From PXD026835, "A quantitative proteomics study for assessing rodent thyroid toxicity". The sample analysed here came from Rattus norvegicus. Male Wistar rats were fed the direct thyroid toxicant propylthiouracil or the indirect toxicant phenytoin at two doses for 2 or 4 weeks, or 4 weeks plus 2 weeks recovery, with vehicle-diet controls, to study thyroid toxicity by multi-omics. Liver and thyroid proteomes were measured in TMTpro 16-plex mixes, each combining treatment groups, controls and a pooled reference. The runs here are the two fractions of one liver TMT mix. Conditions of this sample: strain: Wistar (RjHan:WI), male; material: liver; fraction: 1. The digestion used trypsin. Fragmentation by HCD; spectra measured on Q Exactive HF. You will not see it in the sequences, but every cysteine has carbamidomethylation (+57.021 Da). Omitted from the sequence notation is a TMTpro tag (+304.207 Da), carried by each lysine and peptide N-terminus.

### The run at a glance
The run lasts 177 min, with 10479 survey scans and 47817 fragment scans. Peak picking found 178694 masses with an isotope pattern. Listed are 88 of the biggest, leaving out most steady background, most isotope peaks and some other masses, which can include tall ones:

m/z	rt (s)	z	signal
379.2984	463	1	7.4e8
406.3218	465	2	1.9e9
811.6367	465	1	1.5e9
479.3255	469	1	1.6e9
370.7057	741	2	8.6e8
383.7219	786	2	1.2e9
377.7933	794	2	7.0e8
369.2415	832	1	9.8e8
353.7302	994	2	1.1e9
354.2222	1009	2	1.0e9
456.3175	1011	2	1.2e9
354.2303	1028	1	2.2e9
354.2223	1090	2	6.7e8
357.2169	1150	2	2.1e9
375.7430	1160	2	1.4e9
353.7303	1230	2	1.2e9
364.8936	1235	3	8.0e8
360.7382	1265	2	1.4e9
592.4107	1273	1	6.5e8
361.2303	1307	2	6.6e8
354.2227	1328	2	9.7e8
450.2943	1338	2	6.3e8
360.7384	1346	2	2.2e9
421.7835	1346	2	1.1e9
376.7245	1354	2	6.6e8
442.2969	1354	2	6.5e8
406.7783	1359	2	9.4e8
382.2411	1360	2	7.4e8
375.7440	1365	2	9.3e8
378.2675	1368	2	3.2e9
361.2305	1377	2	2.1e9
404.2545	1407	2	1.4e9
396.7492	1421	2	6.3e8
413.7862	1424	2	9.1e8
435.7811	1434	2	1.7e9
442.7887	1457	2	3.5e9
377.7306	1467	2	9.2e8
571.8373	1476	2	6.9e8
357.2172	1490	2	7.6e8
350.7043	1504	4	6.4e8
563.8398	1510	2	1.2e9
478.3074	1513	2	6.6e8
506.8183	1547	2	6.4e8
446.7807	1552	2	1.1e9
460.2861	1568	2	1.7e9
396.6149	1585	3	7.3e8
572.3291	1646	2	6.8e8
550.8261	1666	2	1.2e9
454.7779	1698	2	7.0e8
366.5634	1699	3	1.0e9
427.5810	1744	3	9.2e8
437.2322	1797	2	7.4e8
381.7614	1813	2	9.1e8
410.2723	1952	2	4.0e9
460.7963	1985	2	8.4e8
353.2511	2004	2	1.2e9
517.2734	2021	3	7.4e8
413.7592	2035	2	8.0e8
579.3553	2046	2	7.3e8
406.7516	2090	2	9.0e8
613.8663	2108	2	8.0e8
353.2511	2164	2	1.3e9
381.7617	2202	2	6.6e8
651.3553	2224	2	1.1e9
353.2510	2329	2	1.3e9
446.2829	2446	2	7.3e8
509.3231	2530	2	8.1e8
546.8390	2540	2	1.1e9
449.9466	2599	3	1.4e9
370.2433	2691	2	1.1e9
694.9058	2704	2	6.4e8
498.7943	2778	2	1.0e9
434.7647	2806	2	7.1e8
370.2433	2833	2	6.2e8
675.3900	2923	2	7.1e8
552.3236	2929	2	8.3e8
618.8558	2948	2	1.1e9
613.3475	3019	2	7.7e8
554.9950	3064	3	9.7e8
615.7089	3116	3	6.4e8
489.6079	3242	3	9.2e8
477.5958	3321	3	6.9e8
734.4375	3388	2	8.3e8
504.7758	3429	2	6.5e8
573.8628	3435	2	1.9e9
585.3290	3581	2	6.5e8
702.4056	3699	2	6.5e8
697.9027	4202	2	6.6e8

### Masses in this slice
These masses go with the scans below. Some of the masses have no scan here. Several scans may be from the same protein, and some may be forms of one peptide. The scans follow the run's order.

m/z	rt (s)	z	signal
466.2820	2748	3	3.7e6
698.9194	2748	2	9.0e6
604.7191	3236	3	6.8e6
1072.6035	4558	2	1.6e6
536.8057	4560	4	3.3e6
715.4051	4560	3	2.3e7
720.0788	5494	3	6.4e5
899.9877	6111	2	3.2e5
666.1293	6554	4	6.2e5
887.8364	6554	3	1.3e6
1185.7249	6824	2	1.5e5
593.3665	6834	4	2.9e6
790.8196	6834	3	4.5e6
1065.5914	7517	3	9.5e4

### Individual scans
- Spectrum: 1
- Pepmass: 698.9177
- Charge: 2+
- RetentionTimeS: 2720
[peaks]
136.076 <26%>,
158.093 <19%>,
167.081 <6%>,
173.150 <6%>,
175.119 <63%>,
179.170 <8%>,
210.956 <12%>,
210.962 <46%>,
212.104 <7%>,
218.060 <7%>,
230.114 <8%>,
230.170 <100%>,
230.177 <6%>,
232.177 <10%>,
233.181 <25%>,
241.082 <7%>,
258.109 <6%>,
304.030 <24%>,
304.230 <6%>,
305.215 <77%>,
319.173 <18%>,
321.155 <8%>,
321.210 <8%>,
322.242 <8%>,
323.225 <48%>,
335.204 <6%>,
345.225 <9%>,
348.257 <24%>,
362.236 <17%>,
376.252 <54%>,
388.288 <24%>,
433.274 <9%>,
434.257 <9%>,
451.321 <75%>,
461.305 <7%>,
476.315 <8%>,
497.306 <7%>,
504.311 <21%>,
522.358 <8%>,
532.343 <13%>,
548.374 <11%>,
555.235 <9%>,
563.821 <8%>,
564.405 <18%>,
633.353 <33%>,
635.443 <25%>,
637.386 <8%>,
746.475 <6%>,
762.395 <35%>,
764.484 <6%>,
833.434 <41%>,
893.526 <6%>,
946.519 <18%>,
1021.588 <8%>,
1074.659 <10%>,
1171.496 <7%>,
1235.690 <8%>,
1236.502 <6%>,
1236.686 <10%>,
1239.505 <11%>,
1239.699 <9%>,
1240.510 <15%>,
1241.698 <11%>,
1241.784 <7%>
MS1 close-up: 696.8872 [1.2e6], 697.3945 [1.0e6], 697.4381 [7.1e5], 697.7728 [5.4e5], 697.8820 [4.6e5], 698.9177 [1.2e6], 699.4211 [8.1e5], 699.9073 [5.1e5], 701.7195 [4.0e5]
Peaks accounted for:
y1 +K	451.321
y2 +L	564.405
y3 +A	635.443
y4 +E	764.484
y5 +E	893.526
y6 +Q	1021.588
b1 +A	376.252
b2 +Q	504.311
b3 +E	633.353
b4 +E	762.395
b5 +A	833.434
b6 +L	946.519
y4-H2O	746.475
a1	348.257
a2	476.315
tag ion	305.215
Likeliest peptide: AQEEALK, probability 0.99

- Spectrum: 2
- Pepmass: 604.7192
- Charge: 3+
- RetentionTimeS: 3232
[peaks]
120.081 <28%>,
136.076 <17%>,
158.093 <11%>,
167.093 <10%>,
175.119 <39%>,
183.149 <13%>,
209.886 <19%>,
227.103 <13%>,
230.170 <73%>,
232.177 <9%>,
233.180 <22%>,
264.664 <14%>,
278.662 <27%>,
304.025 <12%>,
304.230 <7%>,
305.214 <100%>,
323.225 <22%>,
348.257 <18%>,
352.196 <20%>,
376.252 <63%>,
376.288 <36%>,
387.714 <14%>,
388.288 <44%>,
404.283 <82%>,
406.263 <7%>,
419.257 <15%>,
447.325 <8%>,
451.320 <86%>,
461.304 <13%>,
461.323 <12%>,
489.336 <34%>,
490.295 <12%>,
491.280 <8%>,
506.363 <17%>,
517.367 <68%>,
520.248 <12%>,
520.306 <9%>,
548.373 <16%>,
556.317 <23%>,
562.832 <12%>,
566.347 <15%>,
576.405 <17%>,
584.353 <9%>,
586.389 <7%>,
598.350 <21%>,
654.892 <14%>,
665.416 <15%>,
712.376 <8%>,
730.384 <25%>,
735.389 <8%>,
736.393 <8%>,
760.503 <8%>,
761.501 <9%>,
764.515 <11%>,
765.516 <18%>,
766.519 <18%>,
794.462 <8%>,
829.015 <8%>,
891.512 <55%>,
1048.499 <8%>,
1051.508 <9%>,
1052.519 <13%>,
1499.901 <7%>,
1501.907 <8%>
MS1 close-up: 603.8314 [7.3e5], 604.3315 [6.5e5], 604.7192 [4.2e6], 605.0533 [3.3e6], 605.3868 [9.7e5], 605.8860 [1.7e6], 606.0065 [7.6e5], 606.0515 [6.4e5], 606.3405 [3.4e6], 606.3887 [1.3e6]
Peaks accounted for:
y1 +K	451.320
y2 +D	566.347
y3 +V	665.416
y4 +E	794.462
y5 +P	891.512
b1 +A	376.252
b2 +L	489.336
b3^2 +K	461.323
a1	348.257
tag ion	305.214
Likeliest peptide: ALKPEVDK, probability 0.99

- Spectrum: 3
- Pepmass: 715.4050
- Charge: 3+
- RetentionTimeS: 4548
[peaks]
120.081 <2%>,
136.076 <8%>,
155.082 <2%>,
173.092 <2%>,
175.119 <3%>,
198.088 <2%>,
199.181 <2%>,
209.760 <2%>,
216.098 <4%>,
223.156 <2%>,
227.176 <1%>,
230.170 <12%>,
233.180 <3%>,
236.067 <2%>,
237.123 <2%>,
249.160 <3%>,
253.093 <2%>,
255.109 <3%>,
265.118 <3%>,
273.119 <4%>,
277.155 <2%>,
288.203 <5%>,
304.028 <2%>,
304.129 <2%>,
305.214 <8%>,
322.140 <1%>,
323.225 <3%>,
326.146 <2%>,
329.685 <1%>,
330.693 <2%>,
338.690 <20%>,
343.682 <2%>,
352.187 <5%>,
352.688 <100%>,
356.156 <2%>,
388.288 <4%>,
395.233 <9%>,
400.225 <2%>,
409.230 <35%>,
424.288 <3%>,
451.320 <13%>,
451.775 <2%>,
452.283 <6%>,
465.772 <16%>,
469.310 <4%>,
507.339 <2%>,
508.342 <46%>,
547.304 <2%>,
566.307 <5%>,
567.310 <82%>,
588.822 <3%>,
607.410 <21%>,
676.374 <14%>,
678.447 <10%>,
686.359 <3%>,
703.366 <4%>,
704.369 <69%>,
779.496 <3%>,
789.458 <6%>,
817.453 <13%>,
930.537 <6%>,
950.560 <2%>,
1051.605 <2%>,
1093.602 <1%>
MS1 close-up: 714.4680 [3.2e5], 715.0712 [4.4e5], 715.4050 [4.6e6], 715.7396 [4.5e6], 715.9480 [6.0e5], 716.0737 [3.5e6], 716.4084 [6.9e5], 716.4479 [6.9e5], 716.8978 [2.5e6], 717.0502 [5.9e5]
Peaks accounted for:
y1 +K	451.320
y2 +G	508.342
y3 +V	607.410
y4 +A	678.447
y5 +T	779.496
y7 +GN	950.560
y8 +T	1051.605
y12^2	789.458
b1 +F	452.283
b2 +D	567.310
b3 +H	704.369
b3^2	352.688
b4 +I	817.453
b4^2	409.230
b5 +L	930.537
b5^2	465.772
b6 +Y	1093.602
b6^2	547.304
b3-H2O	686.359
b3-H2O^2	343.682
b4-H2O^2	400.225
b7-H2O^2	588.822
a1	424.288
a3	676.374
internal TA-H2O	155.082
internal TA	173.092
internal NT-H2O	198.088
internal IL-CO	199.181
internal NT	216.098
internal IL	227.176
internal YT-CO	237.123
internal LY-CO	249.160
internal DH	253.093
internal TGN-H2O	255.109
internal YT	265.118
internal TGN	273.119
internal LY	277.155
internal YTG-H2O	304.129
internal YTG	322.140
immonium F	120.081
immonium Y	136.076
tag ion	305.214
Likeliest peptide: FDHILYTGNTAVGK, probability 0.99

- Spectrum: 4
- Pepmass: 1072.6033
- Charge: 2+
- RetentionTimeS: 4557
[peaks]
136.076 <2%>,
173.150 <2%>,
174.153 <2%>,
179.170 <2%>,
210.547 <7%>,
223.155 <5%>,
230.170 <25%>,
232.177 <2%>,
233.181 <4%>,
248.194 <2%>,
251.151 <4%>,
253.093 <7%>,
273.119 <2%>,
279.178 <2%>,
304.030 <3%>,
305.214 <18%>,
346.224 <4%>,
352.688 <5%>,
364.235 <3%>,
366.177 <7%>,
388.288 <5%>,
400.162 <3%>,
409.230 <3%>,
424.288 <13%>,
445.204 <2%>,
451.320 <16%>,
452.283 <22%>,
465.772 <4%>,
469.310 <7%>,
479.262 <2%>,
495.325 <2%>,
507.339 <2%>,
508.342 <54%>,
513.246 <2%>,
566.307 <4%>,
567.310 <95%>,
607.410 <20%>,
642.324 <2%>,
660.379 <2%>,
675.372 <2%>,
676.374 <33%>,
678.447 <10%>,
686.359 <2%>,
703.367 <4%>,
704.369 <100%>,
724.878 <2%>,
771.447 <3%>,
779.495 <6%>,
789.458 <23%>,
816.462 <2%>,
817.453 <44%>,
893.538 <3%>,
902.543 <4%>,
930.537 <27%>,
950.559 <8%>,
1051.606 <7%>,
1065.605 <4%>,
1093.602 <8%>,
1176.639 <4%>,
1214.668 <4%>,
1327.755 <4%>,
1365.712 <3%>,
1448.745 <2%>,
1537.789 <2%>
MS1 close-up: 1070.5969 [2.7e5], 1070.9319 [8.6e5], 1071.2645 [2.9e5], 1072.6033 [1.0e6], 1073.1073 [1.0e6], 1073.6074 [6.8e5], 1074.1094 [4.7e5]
The same neutral mass as scan 3, at another charge and at about the same time. The peaks in common include scan 3's y1, y2, y3, y4, y5, y7, y8 and y12^2.
Peaks accounted for:
y1 +K	451.320
y2 +G	508.342
y3 +V	607.410
y4 +A	678.447
y5 +T	779.495
y6 +N	893.538
y7 +G	950.559
y8 +T	1051.606
y9 +Y	1214.668
y10 +L	1327.755
y12^2 +HI	789.458
b1 +F	452.283
b2 +D	567.310
b3 +H	704.369
b4 +I	817.453
b5 +L	930.537
b6 +Y	1093.602
b9 +TGN	1365.712
b11 +TA	1537.789
b3-H2O	686.359
b7-H2O	1176.639
b10-H2O	1448.745
b10-H2O^2	724.878
a1	424.288
a3	676.374
a5	902.543
a6	1065.605
internal HI-CO	223.155
internal HI	251.151
internal DH	253.093
internal TGN	273.119
internal HIL	364.235
internal DHI	366.177
internal DHIL	479.262
immonium Y	136.076
tag ion	305.214
Likeliest peptide: FDHILYTGNTAVGK, probability 0.99

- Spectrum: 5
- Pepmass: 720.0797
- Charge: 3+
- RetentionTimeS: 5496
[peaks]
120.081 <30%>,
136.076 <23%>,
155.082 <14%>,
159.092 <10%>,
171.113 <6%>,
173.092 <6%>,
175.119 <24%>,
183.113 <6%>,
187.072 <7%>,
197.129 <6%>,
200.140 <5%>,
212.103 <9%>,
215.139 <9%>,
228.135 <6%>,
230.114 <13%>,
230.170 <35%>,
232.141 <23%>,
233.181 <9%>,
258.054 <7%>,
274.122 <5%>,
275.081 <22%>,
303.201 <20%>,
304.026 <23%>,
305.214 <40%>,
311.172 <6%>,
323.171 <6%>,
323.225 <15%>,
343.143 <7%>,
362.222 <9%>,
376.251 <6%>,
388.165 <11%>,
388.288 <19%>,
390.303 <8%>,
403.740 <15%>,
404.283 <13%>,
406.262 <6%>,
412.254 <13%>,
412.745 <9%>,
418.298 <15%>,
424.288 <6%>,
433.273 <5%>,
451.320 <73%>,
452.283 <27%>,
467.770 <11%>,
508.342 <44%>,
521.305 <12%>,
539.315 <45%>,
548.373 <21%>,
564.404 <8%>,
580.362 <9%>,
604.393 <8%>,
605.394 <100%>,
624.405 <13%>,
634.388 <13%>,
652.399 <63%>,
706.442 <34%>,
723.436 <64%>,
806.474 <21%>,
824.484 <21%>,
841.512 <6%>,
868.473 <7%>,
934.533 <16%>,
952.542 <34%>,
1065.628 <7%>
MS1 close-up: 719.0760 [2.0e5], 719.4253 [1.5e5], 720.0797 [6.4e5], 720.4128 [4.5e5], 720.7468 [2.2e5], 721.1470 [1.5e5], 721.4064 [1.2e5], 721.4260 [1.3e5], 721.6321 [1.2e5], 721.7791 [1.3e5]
Peaks accounted for:
y1 +K	451.320
y2 +G	508.342
y3 +P	605.394
y3^2	303.201
y4 +T	706.442
b1 +F	452.283
b2 +S	539.315
b3 +I	652.399
b4 +A	723.436
b5 +T	824.484
b6 +Q	952.542
b7 +I	1065.628
b2-H2O	521.305
b3-H2O	634.388
b5-H2O	806.474
b6-H2O	934.533
a1	424.288
a3	624.405
internal PG	155.082
internal AT	173.092
internal IT-H2O	197.129
internal NI-CO	200.140
internal TQ-H2O	212.103
internal IT	215.139
internal NI	228.135
internal TQ	230.114
internal IC	274.122
internal CN	275.081
internal ICN	388.165
immonium F	120.081
tag ion	305.214
Likeliest peptide: FSIATQICNITPGK, probability 0.99

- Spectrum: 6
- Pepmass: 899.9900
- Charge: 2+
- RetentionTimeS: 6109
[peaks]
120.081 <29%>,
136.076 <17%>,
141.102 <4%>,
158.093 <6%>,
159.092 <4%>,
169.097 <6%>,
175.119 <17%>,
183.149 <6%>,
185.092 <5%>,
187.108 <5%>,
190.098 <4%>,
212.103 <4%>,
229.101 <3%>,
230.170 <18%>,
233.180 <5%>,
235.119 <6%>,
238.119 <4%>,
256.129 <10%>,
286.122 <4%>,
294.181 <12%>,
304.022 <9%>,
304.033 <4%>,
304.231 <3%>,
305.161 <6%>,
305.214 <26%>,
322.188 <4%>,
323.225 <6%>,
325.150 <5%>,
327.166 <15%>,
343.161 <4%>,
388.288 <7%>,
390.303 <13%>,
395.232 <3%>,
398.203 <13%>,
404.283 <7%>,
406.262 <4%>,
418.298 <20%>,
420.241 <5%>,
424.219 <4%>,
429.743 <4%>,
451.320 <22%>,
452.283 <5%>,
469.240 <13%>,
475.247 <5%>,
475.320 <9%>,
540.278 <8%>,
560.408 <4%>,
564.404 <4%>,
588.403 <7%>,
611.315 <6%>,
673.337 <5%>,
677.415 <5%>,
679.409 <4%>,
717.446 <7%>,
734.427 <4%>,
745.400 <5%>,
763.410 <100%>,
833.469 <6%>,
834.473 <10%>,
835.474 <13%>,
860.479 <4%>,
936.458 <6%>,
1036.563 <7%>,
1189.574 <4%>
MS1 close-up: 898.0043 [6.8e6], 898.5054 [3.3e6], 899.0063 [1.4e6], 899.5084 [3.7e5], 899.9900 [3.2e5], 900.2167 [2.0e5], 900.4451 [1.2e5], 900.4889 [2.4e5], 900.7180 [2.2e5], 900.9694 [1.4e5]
Peaks accounted for:
y1 +R	175.119
y2 +F	322.188
y7	763.410
b1 +L	418.298
b2 +G	475.320
b3 +L	588.403
b4 +E	717.446
b7 +FGD	1036.563
y1-NH3	158.093
y2-NH3	305.161
y7-H2O	745.400
a1	390.303
a3	560.408
internal PAS-H2O	238.119
internal PAS	256.129
internal PASS	343.161
immonium F	120.081
tag ion	305.214
Likeliest peptide: LGLEFGDPASSVFR, probability 0.99

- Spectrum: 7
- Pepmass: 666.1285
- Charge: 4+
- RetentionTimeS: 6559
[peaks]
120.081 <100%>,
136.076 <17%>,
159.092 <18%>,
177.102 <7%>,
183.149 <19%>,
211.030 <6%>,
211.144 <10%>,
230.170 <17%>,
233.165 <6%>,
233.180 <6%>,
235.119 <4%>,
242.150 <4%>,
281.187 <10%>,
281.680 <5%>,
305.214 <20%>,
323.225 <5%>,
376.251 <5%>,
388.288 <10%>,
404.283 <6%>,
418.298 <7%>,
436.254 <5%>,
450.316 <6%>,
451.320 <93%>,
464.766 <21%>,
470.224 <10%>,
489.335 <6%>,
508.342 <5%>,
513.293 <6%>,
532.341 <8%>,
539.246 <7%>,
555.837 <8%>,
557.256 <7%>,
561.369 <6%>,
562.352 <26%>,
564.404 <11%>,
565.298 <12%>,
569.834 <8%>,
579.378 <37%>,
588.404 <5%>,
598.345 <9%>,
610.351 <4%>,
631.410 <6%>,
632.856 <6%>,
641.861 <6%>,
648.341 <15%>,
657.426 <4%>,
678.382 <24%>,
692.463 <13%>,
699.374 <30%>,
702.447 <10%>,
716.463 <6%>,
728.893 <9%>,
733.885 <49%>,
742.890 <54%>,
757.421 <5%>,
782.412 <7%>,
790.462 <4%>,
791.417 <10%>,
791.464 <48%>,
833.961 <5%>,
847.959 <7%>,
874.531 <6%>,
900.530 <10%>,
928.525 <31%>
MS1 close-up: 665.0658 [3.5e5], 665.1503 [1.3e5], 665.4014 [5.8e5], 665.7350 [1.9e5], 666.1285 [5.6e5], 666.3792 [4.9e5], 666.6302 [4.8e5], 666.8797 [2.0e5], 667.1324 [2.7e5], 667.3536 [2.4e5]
Peaks accounted for:
y1 +K	451.320
y2 +Q	579.378
y3 +L	692.463
b1 +M	436.254
b2 +E	565.298
b3 +L	678.382
b4 +L	791.464
b5 +H	928.525
b5^2	464.766
b6^2 +P	513.293
b7^2 +L	569.834
b8^2 +G	598.345
b9^2 +S	641.861
b10^2 +D	699.374
b11^2 +S	742.890
b12^2 +P	791.417
b13^2 +I	847.959
y2-H2O	561.369
y2-NH3	562.352
y2-NH3^2	281.680
b9-H2O^2	632.856
b11-H2O^2	733.885
b12-H2O^2	782.412
a5	900.530
internal PL-CO	183.149
internal PL	211.144
internal HP	235.119
internal LQ	242.150
internal PLGSD	470.224
internal PLGSDS	557.256
immonium F	120.081
tag ion	305.214
Likeliest peptide: MELLHPLGSDSPIAGFLQK, probability 0.99

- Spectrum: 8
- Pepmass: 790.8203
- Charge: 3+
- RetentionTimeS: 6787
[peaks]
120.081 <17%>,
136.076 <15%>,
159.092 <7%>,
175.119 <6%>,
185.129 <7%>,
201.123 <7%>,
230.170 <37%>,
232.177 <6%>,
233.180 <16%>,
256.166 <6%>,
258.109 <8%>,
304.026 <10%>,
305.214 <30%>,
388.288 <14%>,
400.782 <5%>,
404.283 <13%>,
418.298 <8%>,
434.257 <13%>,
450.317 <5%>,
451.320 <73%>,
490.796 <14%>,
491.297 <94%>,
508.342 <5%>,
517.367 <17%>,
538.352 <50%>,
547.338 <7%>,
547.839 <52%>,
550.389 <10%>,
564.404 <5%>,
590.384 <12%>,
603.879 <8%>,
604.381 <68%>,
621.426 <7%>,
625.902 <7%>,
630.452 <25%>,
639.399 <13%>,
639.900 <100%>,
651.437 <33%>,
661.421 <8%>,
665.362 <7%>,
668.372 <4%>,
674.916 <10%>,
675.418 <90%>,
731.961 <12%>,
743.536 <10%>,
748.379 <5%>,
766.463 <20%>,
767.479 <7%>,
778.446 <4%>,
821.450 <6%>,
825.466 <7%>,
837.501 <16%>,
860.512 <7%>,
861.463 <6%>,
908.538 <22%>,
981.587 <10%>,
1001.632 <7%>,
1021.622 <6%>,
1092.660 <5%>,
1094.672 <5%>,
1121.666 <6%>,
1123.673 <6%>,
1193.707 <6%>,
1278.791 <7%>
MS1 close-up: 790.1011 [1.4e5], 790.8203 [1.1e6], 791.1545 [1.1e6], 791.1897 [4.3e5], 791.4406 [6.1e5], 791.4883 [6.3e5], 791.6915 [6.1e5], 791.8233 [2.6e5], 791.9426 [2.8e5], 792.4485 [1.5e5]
Peaks accounted for:
y1 +K	451.320
y2 +S	538.352
y3 +L	651.437
y4 +D	766.463
y5 +A	837.501
y6 +A	908.538
y7 +I	1021.622
y8 +A	1092.660
b1 +E	434.257
b3 +KD	981.587
b3^2	491.297
b4 +I	1094.672
b4^2	547.839
b5^2 +L	604.381
b6 +A	1278.791
b6^2	639.900
b7^2 +A	675.418
b8^2 +I	731.961
b9^2 +A	767.479
b11^2 +AD	860.512
internal LA	185.129
internal LS	201.123
internal LAA	256.166
internal AAD	258.109
internal KDI	661.421
tag ion	305.214
Likeliest peptide: EKDILAAIAADLSK, probability 0.99

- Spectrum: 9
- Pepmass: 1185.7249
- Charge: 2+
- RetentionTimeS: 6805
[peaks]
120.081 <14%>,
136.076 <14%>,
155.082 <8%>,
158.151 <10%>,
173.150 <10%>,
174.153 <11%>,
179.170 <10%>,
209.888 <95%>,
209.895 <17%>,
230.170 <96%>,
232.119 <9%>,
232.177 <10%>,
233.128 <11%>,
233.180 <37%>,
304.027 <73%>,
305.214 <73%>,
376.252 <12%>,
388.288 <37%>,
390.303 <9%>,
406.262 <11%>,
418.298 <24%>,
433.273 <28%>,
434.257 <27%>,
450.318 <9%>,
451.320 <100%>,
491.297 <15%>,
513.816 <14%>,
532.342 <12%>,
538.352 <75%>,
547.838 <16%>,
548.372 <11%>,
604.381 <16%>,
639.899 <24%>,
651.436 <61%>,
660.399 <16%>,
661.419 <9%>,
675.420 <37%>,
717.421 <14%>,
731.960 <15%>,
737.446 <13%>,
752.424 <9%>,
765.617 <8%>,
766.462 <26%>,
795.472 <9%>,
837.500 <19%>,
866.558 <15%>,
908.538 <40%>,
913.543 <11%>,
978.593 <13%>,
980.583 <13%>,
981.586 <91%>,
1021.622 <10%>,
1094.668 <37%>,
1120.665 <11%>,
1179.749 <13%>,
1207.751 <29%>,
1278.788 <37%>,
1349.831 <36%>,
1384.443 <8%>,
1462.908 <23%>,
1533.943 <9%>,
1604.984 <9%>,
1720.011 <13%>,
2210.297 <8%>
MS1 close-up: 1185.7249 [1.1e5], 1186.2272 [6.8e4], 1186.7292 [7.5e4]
Same neutral mass as scan 8, in a different charge state and at about the same time. Shared peaks include scan 8's b8^2, y1, y2, y3, y4, y5, y6 and y7.
Peaks accounted for:
y1 +K	451.320
y2 +S	538.352
y3 +L	651.436
y4 +D	766.462
y5 +A	837.500
y6 +A	908.538
y7 +I	1021.622
b1 +E	434.257
b2 +K	866.558
b3 +D	981.586
b4 +I	1094.668
b5 +L	1207.751
b6 +A	1278.788
b7 +A	1349.831
b7^2	675.420
b8 +I	1462.908
b8^2	731.960
b9 +A	1533.943
b10 +A	1604.984
b11 +D	1720.011
a1	406.262
internal KDI	661.419
tag ion	305.214
Likeliest peptide: EKDILAAIAADLSK, probability 0.99

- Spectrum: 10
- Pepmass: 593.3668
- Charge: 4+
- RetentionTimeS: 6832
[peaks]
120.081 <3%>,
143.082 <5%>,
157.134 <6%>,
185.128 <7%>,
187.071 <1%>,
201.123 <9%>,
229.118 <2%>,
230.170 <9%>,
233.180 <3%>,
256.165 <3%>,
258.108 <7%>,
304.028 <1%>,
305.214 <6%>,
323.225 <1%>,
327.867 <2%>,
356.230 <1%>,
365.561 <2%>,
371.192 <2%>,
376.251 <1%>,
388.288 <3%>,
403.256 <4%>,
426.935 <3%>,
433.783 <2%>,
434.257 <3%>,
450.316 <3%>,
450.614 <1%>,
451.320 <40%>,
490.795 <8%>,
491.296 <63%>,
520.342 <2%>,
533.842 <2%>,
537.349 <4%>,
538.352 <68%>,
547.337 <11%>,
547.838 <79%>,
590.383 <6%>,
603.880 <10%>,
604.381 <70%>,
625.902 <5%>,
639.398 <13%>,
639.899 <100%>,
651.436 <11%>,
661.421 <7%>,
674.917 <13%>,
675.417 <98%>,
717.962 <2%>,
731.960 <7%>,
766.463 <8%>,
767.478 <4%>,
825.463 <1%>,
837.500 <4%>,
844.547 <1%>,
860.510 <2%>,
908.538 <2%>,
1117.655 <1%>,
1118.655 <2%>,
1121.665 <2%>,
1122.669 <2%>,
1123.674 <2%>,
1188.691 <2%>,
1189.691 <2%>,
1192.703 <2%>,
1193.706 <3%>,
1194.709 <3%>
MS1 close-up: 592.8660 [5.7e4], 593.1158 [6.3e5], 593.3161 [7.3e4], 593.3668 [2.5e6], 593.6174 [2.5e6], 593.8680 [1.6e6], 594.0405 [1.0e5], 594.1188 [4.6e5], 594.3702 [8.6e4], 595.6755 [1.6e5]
The same neutral mass as scan 8, at another charge. Shared peaks include that scan's b9^2, b11^2, y1, y2, y3, y4, y5 and y6.
Peaks accounted for:
y1 +K	451.320
y2 +S	538.352
y3 +L	651.436
y4 +D	766.463
y5 +A	837.500
y6 +A	908.538
b1 +E	434.257
b2^2 +K	433.783
b3^2 +D	491.296
b4^2 +I	547.838
b5^2 +L	604.381
b6^2 +A	639.899
b7^2 +A	675.417
b8^2 +I	731.960
b9^2 +A	767.478
b11^2 +AD	860.510
y2-H2O	520.342
internal AA	143.082
internal LA-CO	157.134
internal LA	185.128
internal AD	187.071
internal LS	201.123
internal DI	229.118
internal LAA	256.165
internal AAD	258.108
internal IAAD	371.192
internal KDI	661.421
tag ion	305.214
Likeliest peptide: EKDILAAIAADLSK, probability 0.99

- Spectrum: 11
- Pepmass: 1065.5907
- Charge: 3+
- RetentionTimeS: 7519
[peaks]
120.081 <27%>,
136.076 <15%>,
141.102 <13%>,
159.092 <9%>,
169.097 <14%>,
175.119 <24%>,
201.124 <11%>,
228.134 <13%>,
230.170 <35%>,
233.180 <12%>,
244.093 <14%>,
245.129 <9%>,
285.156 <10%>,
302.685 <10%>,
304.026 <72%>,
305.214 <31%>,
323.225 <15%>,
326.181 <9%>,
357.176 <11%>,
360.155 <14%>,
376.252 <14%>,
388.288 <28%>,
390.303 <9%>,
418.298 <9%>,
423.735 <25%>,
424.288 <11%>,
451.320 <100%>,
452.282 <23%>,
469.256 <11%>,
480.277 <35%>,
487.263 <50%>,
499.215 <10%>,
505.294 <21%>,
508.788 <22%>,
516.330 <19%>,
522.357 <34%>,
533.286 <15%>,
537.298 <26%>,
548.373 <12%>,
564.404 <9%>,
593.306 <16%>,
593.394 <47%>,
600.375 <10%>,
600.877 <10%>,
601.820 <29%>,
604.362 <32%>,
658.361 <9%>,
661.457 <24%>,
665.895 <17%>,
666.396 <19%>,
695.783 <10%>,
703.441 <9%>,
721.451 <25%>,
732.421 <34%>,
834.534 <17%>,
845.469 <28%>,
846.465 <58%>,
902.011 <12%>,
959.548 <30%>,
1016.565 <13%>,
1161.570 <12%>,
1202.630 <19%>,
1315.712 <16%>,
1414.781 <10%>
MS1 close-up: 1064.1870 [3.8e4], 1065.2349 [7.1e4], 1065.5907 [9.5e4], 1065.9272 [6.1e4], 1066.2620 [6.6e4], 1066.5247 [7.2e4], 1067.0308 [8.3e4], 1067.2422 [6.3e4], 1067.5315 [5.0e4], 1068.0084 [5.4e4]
Peaks accounted for:
y1 +K	451.320
y2 +A	522.357
y3 +A	593.394
y4 +Q	721.451
y5 +I	834.534
b1 +A	376.252
b2 +E	505.294
b3 +V	604.362
b4 +Q	732.421
b5 +N	846.465
b6 +L	959.548
b7 +G	1016.565
b9 +GE	1202.630
b10 +L	1315.712
b11 +V	1414.781
y4-H2O	703.441
internal LGG	228.134
internal GGE	244.093
internal NLG	285.156
internal EVQ	357.176
tag ion	305.214
Likeliest peptide: AEVQNLGGELVVSGVDSAMSLIQAAK, probability 0.99

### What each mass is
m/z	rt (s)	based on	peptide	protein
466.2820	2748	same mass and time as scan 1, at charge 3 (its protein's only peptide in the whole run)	AQEEALK	Icam1 (rests on one peptide)
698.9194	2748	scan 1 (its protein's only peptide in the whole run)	AQEEALK	Icam1 (rests on one peptide)
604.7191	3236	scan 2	ALKPEVDK	Ctnna1
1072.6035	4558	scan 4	FDHILYTGNTAVGK	Aldh3a2
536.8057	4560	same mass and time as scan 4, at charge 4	FDHILYTGNTAVGK	Aldh3a2
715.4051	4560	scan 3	FDHILYTGNTAVGK	Aldh3a2
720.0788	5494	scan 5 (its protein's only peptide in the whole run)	FSIATQICNITPGK	Kng1 (rests on one peptide)
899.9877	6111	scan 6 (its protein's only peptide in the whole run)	LGLEFGDPASSVFR	Pde12 (rests on one peptide)
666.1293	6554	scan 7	MELLHPLGSDSPIAGFLQK	Mcee
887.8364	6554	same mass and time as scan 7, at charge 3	MELLHPLGSDSPIAGFLQK	Mcee
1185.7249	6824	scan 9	EKDILAAIAADLSK	Aldh3a2
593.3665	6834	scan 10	EKDILAAIAADLSK	Aldh3a2
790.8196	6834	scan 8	EKDILAAIAADLSK	Aldh3a2
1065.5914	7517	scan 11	AEVQNLGGELVVSGVDSAMSLIQAAK	Ctnna1

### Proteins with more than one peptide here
- Scans 2 and 11: 2 peptides of Catenin alpha-1 (Ctnna1, Q5U302). These scans cover residues 193-200 and 814-839 of its 922 residues.
- Scans 3, 4, 8, 9 and 10: 2 peptides of Aldehyde dehydrogenase family 3 member A2 (Aldh3a2, P30839). These scans cover residues 38-51 and 178-191 of its 484 residues.